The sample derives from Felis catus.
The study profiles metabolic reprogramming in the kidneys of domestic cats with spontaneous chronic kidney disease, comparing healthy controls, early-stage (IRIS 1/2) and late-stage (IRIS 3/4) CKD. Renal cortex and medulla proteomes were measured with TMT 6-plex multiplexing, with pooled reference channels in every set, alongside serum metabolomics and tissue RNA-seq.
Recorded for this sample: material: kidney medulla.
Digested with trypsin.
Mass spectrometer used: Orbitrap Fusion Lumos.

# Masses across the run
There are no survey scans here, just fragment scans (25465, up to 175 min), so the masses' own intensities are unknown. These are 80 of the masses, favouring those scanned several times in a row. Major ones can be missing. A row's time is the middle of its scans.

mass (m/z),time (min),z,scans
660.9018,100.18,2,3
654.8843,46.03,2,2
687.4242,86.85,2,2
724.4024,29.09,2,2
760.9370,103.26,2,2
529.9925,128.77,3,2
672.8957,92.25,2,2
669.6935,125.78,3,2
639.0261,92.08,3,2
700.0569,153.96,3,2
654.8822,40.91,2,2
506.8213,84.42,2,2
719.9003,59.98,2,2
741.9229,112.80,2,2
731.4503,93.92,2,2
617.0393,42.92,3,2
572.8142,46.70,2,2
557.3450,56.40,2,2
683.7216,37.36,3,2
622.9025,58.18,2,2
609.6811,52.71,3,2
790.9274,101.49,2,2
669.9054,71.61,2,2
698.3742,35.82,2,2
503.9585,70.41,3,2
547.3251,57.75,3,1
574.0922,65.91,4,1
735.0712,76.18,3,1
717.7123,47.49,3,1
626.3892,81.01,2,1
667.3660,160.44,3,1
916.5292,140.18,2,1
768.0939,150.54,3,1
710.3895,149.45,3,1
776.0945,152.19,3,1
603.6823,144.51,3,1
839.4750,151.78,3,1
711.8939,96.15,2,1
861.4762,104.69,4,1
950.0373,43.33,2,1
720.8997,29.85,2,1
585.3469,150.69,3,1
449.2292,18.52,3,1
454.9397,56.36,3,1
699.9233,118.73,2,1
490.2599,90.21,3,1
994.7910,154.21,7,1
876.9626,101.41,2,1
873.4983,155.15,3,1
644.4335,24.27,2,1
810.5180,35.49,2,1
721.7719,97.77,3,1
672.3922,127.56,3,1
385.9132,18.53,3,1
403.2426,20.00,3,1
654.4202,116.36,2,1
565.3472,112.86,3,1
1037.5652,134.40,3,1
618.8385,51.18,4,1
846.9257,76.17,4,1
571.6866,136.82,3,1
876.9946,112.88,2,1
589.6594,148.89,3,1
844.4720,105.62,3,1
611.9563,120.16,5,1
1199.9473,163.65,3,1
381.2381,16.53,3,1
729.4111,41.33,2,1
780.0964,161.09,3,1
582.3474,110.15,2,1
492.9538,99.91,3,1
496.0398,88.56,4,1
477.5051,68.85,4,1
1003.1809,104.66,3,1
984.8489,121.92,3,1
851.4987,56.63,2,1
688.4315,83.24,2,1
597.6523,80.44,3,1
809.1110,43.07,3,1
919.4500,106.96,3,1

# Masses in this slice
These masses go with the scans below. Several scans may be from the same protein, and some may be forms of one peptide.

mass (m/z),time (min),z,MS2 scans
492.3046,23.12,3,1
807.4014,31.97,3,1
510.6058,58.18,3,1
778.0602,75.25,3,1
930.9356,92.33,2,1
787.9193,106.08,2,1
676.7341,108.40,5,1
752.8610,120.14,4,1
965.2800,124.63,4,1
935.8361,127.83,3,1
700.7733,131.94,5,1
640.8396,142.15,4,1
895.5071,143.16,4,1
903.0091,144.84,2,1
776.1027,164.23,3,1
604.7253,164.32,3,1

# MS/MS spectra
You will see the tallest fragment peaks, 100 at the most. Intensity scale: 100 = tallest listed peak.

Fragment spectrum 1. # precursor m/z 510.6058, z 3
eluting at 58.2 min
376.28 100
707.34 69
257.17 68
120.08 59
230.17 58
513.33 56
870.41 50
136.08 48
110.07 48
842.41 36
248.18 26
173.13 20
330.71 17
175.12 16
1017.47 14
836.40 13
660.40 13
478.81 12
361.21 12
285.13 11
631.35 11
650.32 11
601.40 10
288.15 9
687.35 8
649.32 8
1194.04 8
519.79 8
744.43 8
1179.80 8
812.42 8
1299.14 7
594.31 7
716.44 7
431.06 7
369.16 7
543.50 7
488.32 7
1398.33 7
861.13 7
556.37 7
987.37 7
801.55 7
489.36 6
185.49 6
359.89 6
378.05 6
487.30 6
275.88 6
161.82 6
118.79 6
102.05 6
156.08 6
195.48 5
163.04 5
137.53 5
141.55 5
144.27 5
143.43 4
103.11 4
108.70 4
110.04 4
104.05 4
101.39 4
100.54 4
Assigned peaks: imm M 104.05, imm H 110.07, imm F 120.08, imm Y 136.08, cleaved tag 230.17, y2^2 257.17, int FH 285.13, y3^2 330.71, b1 361.21, y1 376.28, y2 513.33, b4 650.32, y3 660.40, b5 707.34, a6 842.41, b6 870.41, b7 1017.47
Peptide matches: {"[+229.1629]-MMTGGYFHK[+229.1629]": "99%"}

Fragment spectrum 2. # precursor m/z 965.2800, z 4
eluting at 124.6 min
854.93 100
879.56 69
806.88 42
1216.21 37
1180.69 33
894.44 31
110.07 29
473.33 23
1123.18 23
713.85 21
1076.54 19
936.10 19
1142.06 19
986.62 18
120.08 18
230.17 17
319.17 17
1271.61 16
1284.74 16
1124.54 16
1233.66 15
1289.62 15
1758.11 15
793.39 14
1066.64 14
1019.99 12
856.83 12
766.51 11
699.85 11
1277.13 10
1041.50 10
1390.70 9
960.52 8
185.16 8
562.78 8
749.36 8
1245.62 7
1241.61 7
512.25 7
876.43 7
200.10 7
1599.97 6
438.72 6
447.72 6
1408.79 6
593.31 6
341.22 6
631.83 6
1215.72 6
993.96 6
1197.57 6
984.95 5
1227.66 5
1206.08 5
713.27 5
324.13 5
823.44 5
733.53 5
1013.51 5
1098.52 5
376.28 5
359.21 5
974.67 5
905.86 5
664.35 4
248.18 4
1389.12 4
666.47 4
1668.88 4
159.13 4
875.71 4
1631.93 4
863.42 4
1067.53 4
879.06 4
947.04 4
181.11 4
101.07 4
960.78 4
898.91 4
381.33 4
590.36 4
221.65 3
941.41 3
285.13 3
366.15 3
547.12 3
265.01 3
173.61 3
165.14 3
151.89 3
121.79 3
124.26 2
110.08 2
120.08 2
Assigned peaks: imm Q 101.07, imm H 110.07, imm F 120.08, cleaved tag 230.17, int FH 285.13, int HAD 324.13, b1 359.21, y1 376.28, b3 593.31, b4 664.35, y5^2 666.47, b10^2 713.85, y2 733.53, b11^2 749.36, y7^2 766.51, b5 793.39, b12^2 806.88, y16^3 856.83, b13^2 863.42, b6-H2O 876.43, y9^2 879.56, b6 894.44, y17^3 905.86, y10^2 936.10, prec-H2O^4 960.52, prec-H2O^4 M+1 960.78, y4 974.67, b15-H2O^2 984.95, y11^2 986.62, b15^2 993.96, a7 1013.51, b7 1041.50, y12^2 1066.64, y13^2 1123.18, b8-H2O 1124.54, y14^2 1180.69, y15^2 1216.21, b9-H2O 1271.61, y16^2 1284.74, b9 1289.62, y18^2 1408.79, y9 1758.11
Peptide matches: {"[+229.1629]-EFSAETFTFHADLC[+57.0215]TLPEAEK[+229.1629]QIK[+229.1629]K[+229.1629] via the M+1 peak": "99%"}

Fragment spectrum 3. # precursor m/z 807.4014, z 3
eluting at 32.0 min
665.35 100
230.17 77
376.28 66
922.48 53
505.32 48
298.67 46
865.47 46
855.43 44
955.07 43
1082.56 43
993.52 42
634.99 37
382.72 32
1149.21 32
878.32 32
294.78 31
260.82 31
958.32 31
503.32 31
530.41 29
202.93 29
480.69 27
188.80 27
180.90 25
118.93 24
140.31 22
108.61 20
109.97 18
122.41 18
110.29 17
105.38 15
Assigned peaks: cleaved tag 230.17, b3^2 298.67, y1 376.28, y2 505.32, y3 665.35, b5 855.43, y5 865.47, y6 922.48, y7 993.52, b7 1082.56
Peptide matches: {"[+229.1629]-HTQVC[+57.0215]INGQC[+57.0215]AGSIC[+57.0215]EK[+229.1629]": "99%"}

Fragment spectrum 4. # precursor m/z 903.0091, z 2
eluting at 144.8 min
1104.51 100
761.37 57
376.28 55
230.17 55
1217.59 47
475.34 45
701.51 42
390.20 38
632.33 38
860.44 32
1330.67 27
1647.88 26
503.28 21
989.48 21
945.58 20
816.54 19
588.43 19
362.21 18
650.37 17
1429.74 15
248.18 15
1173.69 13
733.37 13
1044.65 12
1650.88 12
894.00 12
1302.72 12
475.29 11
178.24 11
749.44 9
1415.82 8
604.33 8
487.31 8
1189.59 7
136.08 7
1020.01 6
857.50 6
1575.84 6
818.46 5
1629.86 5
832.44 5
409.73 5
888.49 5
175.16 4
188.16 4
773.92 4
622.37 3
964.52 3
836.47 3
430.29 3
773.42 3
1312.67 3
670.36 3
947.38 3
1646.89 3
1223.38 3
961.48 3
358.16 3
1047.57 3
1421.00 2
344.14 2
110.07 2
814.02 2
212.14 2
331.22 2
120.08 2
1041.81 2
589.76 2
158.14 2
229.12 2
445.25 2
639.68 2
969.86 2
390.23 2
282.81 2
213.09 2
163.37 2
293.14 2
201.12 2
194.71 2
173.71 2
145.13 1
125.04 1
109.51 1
Assigned peaks: int EV-CO 201.12, int EV 229.12, cleaved tag 230.17, int VED 344.14, int EEV 358.16, a1 362.21, y1 376.28, b1 390.20, a2 475.29, y2 475.34, b2 503.28, y3 588.43, a3 604.33, b3 632.33, y4 701.51, a4 733.37, b4 761.37, y5 816.54, a5 832.44, b5 860.44, prec-H2O^2 894.00, y6 945.58, a6 961.48, b6 989.48, y7 1044.65, b7 1104.51, y8 1173.69, a8 1189.59, b8 1217.59, y9 1302.72, b9-H2O 1312.67, b9 1330.67, y10 1415.82, b10 1429.74
Peptide matches: {"[+229.1629]-C[+57.0215]LEEVEDLIVK[+229.1629]": "99%"}

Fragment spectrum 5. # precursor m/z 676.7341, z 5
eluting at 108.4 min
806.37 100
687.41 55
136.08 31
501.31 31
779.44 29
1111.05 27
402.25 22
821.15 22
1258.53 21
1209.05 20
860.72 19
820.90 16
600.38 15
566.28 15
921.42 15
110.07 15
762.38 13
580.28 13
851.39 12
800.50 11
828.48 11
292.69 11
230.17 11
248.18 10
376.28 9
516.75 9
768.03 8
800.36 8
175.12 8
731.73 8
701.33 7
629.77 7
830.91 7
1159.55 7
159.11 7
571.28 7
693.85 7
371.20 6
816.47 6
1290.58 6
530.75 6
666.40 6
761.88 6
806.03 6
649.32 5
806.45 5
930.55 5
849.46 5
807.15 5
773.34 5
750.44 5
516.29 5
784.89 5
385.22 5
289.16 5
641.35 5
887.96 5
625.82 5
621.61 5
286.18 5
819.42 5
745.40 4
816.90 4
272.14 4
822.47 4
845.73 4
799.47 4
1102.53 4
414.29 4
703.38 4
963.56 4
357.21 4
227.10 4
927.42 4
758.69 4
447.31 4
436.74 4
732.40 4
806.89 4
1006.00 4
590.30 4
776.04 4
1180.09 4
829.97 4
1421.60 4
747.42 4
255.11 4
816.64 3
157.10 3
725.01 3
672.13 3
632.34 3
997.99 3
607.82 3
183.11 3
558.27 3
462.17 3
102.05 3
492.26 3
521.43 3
Assigned peaks: imm E 102.05, imm H 110.07, imm Y 136.08, b2 157.10, y1 175.12, int PE 227.10, cleaved tag 230.17, y2-NH3 272.14, int SVV 286.18, y2 289.16, b4-NH3^2 292.69, y3-NH3 385.22, y3 402.25, y4 501.31, b8-H2O^2 571.28, b8^2 580.28, y5 600.38, y6 687.41, b16^3 701.33, b17^3 725.01, b18^3 768.03, y7 800.50, b19^3 806.37, b20^3 860.72, b22^3 927.42, y8 963.56, y17^2 997.99, y19-NH3^2 1102.53, y19^2 1111.05, b8 1159.55, b19^2 1209.05, b20^2 1290.58
Peptide matches: {"VGSK[+229.1629]C[+57.0215]C[+57.0215]THPEAERLSC[+57.0215]AEDYLSVVLNR": "99%"}

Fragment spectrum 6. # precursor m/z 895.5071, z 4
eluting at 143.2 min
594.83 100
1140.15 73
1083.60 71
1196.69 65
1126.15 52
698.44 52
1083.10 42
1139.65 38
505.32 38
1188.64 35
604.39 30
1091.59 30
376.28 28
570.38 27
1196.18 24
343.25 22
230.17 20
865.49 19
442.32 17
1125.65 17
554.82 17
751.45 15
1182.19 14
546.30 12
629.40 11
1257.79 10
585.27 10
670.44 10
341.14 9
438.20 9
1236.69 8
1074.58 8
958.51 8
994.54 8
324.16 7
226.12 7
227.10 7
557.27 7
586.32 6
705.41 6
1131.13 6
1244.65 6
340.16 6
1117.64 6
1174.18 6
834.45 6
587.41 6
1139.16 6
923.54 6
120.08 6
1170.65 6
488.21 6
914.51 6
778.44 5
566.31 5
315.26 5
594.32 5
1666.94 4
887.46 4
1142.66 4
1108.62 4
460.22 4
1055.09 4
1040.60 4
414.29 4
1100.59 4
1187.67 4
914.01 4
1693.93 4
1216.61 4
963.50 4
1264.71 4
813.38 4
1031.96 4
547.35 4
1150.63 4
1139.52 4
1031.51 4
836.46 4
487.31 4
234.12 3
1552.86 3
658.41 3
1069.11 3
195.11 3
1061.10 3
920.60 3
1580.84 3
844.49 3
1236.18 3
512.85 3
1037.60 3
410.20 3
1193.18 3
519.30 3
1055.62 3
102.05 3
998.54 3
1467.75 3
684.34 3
Assigned peaks: imm E 102.05, imm F 120.08, int PP 195.11, int QP 226.12, int PE 227.10, cleaved tag 230.17, a1 315.26, int PPE 324.16, int PQN 340.16, int PEN 341.14, b1 343.25, y1 376.28, int PPEN 438.20, b2 442.32, y2-H2O 487.31, int PENF 488.21, y2 505.32, y7^2 546.30, b3 570.38, int PPENF 585.27, y8-NH3^2 586.32, y8^2 594.83, y3 604.39, a4 670.44, int PPENFV 684.34, b4 698.44, y4 751.45, y5 865.49, b14^2 914.01, b14^2 M+1 914.51, b6 923.54, y6 994.54, b7 1037.60, b18^2 1083.10, b18^2 M+1 1083.60, y7 1091.59, b8 1108.62, b19-NH3^2 1131.13, b19^2 1139.65, b19^2 M+1 1140.15, b20-NH3^2 1187.67, y8 1188.64, b20^2 1196.18, b20^2 M+1 1196.69, y20^2 1236.18, y20^2 M+1 1236.69
Peptide matches: {"[+229.1629]-LVQQPQNASTFINRPALGILPPENFVEK[+229.1629]": "99%"}

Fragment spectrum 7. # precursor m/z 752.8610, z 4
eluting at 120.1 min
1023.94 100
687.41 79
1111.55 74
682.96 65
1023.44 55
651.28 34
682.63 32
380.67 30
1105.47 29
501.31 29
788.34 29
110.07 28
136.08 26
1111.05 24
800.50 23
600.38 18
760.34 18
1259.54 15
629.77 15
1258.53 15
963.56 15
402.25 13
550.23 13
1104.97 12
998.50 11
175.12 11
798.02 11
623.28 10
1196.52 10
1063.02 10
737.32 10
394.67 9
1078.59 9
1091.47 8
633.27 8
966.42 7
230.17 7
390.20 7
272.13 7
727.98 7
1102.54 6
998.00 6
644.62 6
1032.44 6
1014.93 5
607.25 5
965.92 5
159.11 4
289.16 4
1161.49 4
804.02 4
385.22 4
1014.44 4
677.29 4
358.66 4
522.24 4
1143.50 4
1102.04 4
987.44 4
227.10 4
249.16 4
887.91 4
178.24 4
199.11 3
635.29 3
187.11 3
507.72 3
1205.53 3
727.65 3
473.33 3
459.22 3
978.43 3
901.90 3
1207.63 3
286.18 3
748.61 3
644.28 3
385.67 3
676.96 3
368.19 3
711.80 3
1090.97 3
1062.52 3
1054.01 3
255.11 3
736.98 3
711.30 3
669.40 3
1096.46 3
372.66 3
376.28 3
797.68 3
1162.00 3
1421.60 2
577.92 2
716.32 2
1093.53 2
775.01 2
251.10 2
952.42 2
Relative to scan 5, the neutral mass is about 371.22 Da lighter. Shared peaks include scan 5's y3, y4, y5, y6, y7, y8, y17^2 and y19^2. Moved by the same mass, divided by the ion's charge: that scan's b8 to 788.34 (b4 here), b8^2 to 394.67 (b4^2 here), b18^3 to 644.28 (b14^3 here), b19^2 to 1023.44 (b15^2 here), b19^3 to 682.63 (b15^3 here).
Assigned peaks: imm H 110.07, imm Y 136.08, int SV-CO 159.11, y1 175.12, int SV 187.11, int PE-CO 199.11, int PE 227.10, cleaved tag 230.17, y2-NH3 272.13, int SVV 286.18, y2 289.16, y3-NH3 385.22, b4-H2O^2 385.67, b1 390.20, b4^2 394.67, y3 402.25, y4 501.31, b6^2 507.72, a2 522.24, b2 550.23, y5 600.38, a3 623.28, b3-H2O 633.27, b14^3 644.28, b14^3 M+1 644.62, b3 651.28, y6-H2O 669.40, b9-NH3^2 677.29, b15^3 682.63, b15^3 M+1 682.96, y6 687.41, b16^3 736.98, prec-NH3^4 748.61, a4 760.34, b4 788.34, y7 800.50, y8 963.56, b14^2 965.92, b14^2 M+1 966.42, y17^2 998.00, y17^2 M+1 998.50, b6 1014.44, b15-NH3^2 1014.93, b15^2 1023.44, b15^2 M+1 1023.94, y18-NH3^2 1054.01, y18^2 1062.52, y9 1078.59, b16-NH3^2 1096.46, y19-H2O^2 1102.04, y19-NH3^2 1102.54, b16^2 1104.97, b16^2 M+1 1105.47, y19^2 1111.05, y10 1207.63
Peptide matches: {"[+229.1629]-C[+57.0215]C[+57.0215]THPEAERLSC[+57.0215]AEDYLSVVLNR": "99%"}

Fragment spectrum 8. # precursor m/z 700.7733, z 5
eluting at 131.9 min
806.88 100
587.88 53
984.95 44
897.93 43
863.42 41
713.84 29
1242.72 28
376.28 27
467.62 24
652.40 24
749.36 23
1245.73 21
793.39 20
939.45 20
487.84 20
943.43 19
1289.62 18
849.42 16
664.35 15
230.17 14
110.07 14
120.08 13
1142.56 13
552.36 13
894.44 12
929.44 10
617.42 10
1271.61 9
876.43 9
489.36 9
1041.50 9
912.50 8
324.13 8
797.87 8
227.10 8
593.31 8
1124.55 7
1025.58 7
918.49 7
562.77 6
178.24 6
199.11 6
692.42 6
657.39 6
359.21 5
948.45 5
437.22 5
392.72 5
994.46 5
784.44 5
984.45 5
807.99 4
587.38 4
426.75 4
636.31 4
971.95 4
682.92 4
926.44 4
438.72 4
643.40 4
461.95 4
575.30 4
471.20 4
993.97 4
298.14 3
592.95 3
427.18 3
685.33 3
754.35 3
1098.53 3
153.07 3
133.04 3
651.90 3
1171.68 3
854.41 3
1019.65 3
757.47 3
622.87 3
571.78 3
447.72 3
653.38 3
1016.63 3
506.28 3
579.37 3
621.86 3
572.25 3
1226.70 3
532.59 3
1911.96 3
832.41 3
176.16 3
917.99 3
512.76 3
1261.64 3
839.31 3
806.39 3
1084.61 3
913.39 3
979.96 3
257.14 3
Assigned peaks: imm H 110.07, imm F 120.08, imm C(cam) 133.04, int PE-CO 199.11, int PE 227.10, cleaved tag 230.17, int PEA 298.14, int HAD 324.13, b1 359.21, y1 376.28, int PEAE 427.18, int HADL 437.22, y8^3 467.62, int FHAD 471.20, y4^2 487.84, y2 489.36, b2 506.28, y5^2 552.36, b3-H2O 575.30, y6-NH3^2 579.37, y6^2 587.88, b3 593.31, y3 617.42, y7-H2O^2 643.40, y7^2 652.40, b4 664.35, y8-NH3^2 692.42, b10^2 713.84, b11^2 749.36, y9^2 757.47, int PEAEK[+229.1629] 784.44, b5 793.39, b12-H2O^2 797.87, b12^2 806.88, y10^2 807.99, b13-H2O^2 854.41, b13^2 863.42, b6-H2O 876.43, b6 894.44, int PEAEK[+229.1629]Q 912.50, b14^2 943.43, b15-H2O^2 984.95, b7 1041.50, b8-H2O 1124.55, b8 1142.56, b9-H2O 1271.61, b9 1289.62
Peptide matches: {"[+229.1629]-EFSAETFTFHADLC[+57.0215]TLPEAEK[+229.1629]QIK[+229.1629]": "99%"}

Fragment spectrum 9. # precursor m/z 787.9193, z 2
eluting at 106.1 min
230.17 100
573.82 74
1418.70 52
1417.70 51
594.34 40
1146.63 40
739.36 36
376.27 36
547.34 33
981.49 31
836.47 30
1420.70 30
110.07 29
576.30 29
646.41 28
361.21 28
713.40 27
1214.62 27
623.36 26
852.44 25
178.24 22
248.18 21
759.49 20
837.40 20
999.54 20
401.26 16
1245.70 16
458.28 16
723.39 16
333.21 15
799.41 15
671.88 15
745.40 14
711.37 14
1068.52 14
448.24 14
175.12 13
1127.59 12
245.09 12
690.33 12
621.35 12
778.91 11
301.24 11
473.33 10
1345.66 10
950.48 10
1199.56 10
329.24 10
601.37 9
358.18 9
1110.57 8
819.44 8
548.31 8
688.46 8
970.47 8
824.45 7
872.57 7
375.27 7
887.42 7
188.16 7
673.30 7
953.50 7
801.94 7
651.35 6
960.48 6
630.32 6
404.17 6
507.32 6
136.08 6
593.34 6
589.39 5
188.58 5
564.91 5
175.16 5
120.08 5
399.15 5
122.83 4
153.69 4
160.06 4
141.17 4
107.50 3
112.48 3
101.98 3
Assigned peaks: imm Y 136.08, cleaved tag 230.17, a1 333.21, b1 361.21, y1 376.27, b2 448.24, y2 507.32, a3 548.31, b3 576.30, y3 594.34, a4 711.37, y4 723.39, b4 739.36, prec-H2O^2 778.91, y5-NH3 819.44, a5 824.45, y5 836.47, b5 852.44, b6 981.49, y6 999.54, b7 1068.52, y7-NH3 1110.57, y7 1127.59, b8 1199.56, y8 1214.62
Peptide matches: {"[+229.1629]-MSQYLESMK[+229.1629]": "99%"}

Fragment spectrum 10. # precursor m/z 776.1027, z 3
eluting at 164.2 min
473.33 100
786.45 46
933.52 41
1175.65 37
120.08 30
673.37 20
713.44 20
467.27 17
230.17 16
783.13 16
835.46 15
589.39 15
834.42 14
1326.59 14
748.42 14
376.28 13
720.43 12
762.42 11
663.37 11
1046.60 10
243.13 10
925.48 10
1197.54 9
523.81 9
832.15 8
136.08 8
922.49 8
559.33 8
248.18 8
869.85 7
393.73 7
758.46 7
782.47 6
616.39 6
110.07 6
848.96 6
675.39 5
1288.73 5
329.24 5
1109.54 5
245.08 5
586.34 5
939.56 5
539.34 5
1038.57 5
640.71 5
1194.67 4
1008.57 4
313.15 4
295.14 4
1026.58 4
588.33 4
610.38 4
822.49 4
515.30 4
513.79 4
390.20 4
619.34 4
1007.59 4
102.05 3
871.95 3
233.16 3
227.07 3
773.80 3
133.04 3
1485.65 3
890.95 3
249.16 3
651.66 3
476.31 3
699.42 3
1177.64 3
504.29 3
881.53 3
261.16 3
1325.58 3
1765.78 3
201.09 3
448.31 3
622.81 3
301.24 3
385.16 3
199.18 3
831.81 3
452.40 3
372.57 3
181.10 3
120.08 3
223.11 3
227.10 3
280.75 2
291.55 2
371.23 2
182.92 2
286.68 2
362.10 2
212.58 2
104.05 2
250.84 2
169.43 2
Assigned peaks: imm E 102.05, imm F 120.08, imm Y 136.08, cleaved tag 230.17, int IF-CO 233.16, int LE 243.13, int IF 261.16, y1 376.28, int FLE 390.20, y2 473.33, b3 559.33, b4 673.37, y4 675.39, a5 758.46, y5 762.42, b5 786.45, y6 925.48, b6 933.52, y7 1038.57, b7 1046.60, b8 1175.65, b9 1288.73
Peptide matches: {"[+229.1629]-LTDNIFLEILYSSDPK[+229.1629]": "99%"}

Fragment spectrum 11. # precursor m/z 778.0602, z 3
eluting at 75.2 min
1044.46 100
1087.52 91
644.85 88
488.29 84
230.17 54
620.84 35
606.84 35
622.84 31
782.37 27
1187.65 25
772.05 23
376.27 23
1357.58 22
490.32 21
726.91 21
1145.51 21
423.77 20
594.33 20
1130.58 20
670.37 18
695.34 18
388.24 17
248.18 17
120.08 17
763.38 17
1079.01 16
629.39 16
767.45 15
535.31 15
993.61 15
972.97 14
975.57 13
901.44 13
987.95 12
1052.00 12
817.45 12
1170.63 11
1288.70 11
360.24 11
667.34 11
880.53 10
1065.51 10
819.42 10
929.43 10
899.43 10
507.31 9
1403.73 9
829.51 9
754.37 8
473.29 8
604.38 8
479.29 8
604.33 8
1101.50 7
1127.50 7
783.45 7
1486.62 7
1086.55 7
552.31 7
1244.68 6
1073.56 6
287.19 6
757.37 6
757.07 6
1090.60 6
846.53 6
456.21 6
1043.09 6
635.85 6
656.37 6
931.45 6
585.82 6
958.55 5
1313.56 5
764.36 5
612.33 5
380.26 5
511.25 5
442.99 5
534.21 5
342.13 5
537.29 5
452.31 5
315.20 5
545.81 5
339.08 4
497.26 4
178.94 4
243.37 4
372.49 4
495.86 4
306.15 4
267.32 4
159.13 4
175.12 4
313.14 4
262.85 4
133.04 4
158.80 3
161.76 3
Assigned peaks: imm F 120.08, imm C(cam) 133.04, cleaved tag 230.17, b1 287.19, y3-NH3^2 315.20, int PDE 342.13, a2 360.24, y1 376.27, y4^2 380.26, b2 388.24, y5^2 423.77, y2-NH3 473.29, y6-H2O^2 479.29, y6^2 488.29, y2 490.32, a3 507.31, b3 535.31, y7-NH3^2 537.29, y7^2 545.81, y8-NH3^2 585.82, y8^2 594.33, y3-NH3 629.39, y9-H2O^2 635.85, y9^2 644.85, a4 667.34, b4 695.34, a5 754.37, b5-H2O 764.36, prec-H2O^3 772.05, b5 782.37, y12^2 819.42, y5-NH3 829.51, y5 846.53, y13^2 899.43, a6 901.44, b6 929.43, y6-NH3 958.55, y14^2 972.97, y6 975.57, b7 1044.46, y7 1090.60, b8-H2O 1127.50, b8 1145.51, y8-NH3 1170.63, y8 1187.65, y9 1288.70, b10 1357.58, y10 1403.73, b11 1486.62
Peptide matches: {"[+229.1629]-GTFC[+57.0215]SFDTPDESIRNK[+229.1629]": "99%"}

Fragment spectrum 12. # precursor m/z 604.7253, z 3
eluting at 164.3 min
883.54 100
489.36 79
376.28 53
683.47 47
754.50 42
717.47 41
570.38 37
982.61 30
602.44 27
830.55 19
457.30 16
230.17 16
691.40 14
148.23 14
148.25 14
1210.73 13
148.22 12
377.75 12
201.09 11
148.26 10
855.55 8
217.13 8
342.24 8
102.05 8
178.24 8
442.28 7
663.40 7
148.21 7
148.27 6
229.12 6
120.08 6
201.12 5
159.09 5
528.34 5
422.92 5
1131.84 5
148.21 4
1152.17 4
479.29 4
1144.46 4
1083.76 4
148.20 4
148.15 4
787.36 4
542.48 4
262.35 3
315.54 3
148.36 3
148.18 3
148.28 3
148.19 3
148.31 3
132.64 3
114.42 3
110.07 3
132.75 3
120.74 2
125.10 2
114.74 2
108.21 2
Assigned peaks: imm E 102.05, int AE 201.09, int EV-CO 201.12, int EV 229.12, cleaved tag 230.17, y1 376.28, b2 457.30, y2 489.36, b3 570.38, y3 602.44, b4 683.47, y4 717.47, b5 754.50, y5 830.55, a6 855.55, b6 883.54, b7 982.61, b9 1210.73
Peptide matches: {"[+229.1629]-NLLLAEVIN[+0.9840]IIK[+229.1629]": "99%"}

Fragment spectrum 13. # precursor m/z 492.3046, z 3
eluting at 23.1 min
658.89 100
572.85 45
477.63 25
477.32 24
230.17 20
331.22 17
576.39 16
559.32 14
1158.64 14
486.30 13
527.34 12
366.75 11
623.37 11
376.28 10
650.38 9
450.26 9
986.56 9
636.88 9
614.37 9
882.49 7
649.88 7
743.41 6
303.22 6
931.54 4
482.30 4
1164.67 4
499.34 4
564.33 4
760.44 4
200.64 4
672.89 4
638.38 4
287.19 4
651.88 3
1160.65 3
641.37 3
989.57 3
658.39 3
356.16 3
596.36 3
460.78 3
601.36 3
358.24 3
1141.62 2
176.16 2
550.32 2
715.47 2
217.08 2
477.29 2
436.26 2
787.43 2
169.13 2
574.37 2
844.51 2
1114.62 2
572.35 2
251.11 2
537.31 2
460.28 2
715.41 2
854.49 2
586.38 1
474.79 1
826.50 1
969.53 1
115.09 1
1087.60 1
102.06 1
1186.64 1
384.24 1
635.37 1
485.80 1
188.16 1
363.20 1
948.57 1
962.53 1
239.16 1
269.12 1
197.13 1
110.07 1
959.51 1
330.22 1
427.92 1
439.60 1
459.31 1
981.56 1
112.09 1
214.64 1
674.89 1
Assigned peaks: imm E 102.06, imm R-NH3 112.09, cleaved tag 230.17, y2^2 239.16, a1 303.22, b1 331.22, y4-NH3^2 358.24, y4^2 366.75, y1 376.28, b6^2 450.26, y2-H2O 459.31, y6^2 474.79, y2 477.32, prec-H2O^3 486.30, a3 499.34, b3 527.34, b8^2 550.32, y8-NH3^2 564.33, y8^2 572.85, y3 576.39, a4 586.38, b4-H2O 596.36, b4 614.37, y4-NH3 715.47, b5 743.41, y5-NH3 844.51, b6-NH3 882.49, y6-NH3 931.54, y6 948.57, b7-NH3 981.56
Peptide matches: {"[+229.1629]-TPVSERVTK[+229.1629]": "99%"}

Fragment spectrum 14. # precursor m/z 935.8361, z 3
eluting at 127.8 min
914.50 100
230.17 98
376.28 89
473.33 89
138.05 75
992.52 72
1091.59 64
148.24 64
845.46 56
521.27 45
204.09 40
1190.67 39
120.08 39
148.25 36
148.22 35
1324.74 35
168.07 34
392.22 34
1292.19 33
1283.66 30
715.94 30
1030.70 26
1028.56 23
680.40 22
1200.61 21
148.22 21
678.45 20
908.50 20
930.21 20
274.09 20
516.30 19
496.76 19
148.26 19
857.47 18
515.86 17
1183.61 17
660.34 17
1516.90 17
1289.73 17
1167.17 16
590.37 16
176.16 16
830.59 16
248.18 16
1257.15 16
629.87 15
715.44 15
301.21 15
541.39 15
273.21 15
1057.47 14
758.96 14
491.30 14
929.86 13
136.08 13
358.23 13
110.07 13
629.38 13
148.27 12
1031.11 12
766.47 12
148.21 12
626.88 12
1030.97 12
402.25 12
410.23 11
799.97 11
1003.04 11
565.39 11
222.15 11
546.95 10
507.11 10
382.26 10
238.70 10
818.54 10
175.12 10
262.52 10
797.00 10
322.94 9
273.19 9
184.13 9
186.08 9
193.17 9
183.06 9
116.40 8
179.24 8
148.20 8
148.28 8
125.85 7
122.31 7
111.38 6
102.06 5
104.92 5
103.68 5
Assigned peaks: imm E 102.06, imm F 120.08, cleaved tag 230.17, a1 273.21, b1 301.21, y1 376.28, b2 402.25, y2 491.30, y3 590.37, b7^2 629.87, b4 660.34, b8^2 680.40, prec-CH4SO^3 914.50, y7 1028.56, y9 1200.61
Peptide matches: {"[+229.1629]-ATEEQLK[+229.1629]TVM[+15.9949]GDFGSFVDK[+229.1629]": "90%"}

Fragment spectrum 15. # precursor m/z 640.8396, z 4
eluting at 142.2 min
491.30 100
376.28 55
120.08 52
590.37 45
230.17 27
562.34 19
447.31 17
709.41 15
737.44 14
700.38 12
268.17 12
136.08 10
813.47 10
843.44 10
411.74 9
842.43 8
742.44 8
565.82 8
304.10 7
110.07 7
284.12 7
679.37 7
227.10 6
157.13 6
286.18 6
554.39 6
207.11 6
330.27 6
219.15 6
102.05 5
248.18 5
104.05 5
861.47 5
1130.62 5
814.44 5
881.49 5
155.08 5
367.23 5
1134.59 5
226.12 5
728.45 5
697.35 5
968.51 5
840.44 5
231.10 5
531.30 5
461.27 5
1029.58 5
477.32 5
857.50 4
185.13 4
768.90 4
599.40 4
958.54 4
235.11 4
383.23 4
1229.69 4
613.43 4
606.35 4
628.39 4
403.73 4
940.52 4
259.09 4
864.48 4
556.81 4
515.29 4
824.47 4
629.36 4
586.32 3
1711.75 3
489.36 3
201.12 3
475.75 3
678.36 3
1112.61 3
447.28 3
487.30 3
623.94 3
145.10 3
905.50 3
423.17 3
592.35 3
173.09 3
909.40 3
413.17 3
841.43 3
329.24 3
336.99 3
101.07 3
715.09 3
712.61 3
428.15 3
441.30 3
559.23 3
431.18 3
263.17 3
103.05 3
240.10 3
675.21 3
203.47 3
Against scan 14, this peptide measures about 245.16 Da lighter. Recurring here: scan 14's y1, y2 and y3.
Assigned peaks: imm Q 101.07, imm E 102.05, imm M 104.05, imm F 120.08, a2 145.10, b2-H2O 155.08, b2 173.09, int TV 201.12, int SF-CO 207.11, cleaved tag 230.17, int TE 231.10, int SF 235.11, int EE 259.09, b3-H2O 284.12, int MGD 304.10, y1 376.28, y5-H2O^2 403.73, b4-H2O 413.17, b4 431.18, y2 491.30, b7^2 515.29, b8-H2O^2 556.81, b5 559.23, b8^2 565.82, y3 590.37, b9-H2O^2 606.35, b11-H2O^2 700.38, int EQLK[+229.1629] 728.45, y4 737.44, y5 824.47, y6 881.49, b7 1029.58, b8-H2O 1112.61, b8 1130.62, b9 1229.69
Peptide matches: {"ATEEQLK[+229.1629]TVMGDFGSFVDK[+229.1629]": "99%"}

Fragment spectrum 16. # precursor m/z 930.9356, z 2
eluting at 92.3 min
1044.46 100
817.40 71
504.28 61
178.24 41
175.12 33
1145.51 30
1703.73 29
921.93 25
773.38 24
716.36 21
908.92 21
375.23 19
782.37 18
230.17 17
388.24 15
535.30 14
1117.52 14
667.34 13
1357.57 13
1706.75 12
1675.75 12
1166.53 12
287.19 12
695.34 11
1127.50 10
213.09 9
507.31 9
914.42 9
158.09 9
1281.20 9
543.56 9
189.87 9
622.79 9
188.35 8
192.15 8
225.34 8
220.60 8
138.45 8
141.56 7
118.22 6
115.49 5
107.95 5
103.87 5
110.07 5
Against scan 11, the neutral mass is about 471.30 Da lighter. Shared peaks include scan 11's b1, b2, b3, b4, b5, b7 and b8. Shifted by that mass: scan 11's y5 to 375.23 (y3 here), y6 to 504.28 (y4 here), y8 to 716.36 (y6 here), y9 to 817.40 (y7 here).
Assigned peaks: y1-NH3 158.09, y1 175.12, int PD 213.09, cleaved tag 230.17, b1 287.19, y3 375.23, b2 388.24, y4 504.28, a3 507.31, b3 535.30, a4 667.34, b4 695.34, y6 716.36, b5 782.37, y7 817.40, y8-H2O 914.42, prec-H2O^2 921.93, b7 1044.46, a8 1117.52, b8-H2O 1127.50, b8 1145.51, y10 1166.53
Peptide matches: {"[+229.1629]-GTFC[+57.0215]SFDTPDESIR": "99%"}

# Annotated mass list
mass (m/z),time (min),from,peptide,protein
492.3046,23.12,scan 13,[+229.1629]-TPVSERVTK[+229.1629],ALB
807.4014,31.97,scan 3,[+229.1629]-HTQVC[+57.0215]INGQC[+57.0215]AGSIC[+57.0215]EK[+229.1629],ADAM10
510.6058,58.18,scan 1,[+229.1629]-MMTGGYFHK[+229.1629],ABAT
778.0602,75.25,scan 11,[+229.1629]-GTFC[+57.0215]SFDTPDESIRNK[+229.1629],ABAT
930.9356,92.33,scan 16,[+229.1629]-GTFC[+57.0215]SFDTPDESIR,ABAT
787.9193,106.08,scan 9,[+229.1629]-MSQYLESMK[+229.1629],CYB5R3
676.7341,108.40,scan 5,VGSK[+229.1629]C[+57.0215]C[+57.0215]THPEAERLSC[+57.0215]AEDYLSVVLNR,ALB
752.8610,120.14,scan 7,[+229.1629]-C[+57.0215]C[+57.0215]THPEAERLSC[+57.0215]AEDYLSVVLNR,ALB
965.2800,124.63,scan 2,[+229.1629]-EFSAETFTFHADLC[+57.0215]TLPEAEK[+229.1629]QIK[+229.1629]K[+229.1629] via the M+1 peak,ALB
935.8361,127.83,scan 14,[+229.1629]-ATEEQLK[+229.1629]TVM[+15.9949]GDFGSFVDK[+229.1629],ALB
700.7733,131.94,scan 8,[+229.1629]-EFSAETFTFHADLC[+57.0215]TLPEAEK[+229.1629]QIK[+229.1629],ALB
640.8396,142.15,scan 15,ATEEQLK[+229.1629]TVMGDFGSFVDK[+229.1629],ALB
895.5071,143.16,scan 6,[+229.1629]-LVQQPQNASTFINRPALGILPPENFVEK[+229.1629],ABAT
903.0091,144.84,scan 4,[+229.1629]-C[+57.0215]LEEVEDLIVK[+229.1629],ABAT
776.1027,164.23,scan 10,[+229.1629]-LTDNIFLEILYSSDPK[+229.1629],SAMHD1
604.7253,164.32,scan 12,[+229.1629]-NLLLAEVIN[+0.9840]IIK[+229.1629],ABAT

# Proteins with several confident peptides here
- Scans 1, 4, 6, 11, 12 and 16: 6 peptides of 4-aminobutyrate aminotransferase, mitochondrial (ABAT, A0ABI7WQ92). These scans cover residues 115-142, 269-279, 359-367, 389-400 and 437-452 of its 500 residues.
- Scans 2, 5, 7, 8, 13, 14 and 15: 6 peptides of Albumin (ALB, P49064). These scans cover residues 457-483, 491-499, 525-549 and 563-581 of its 608 residues.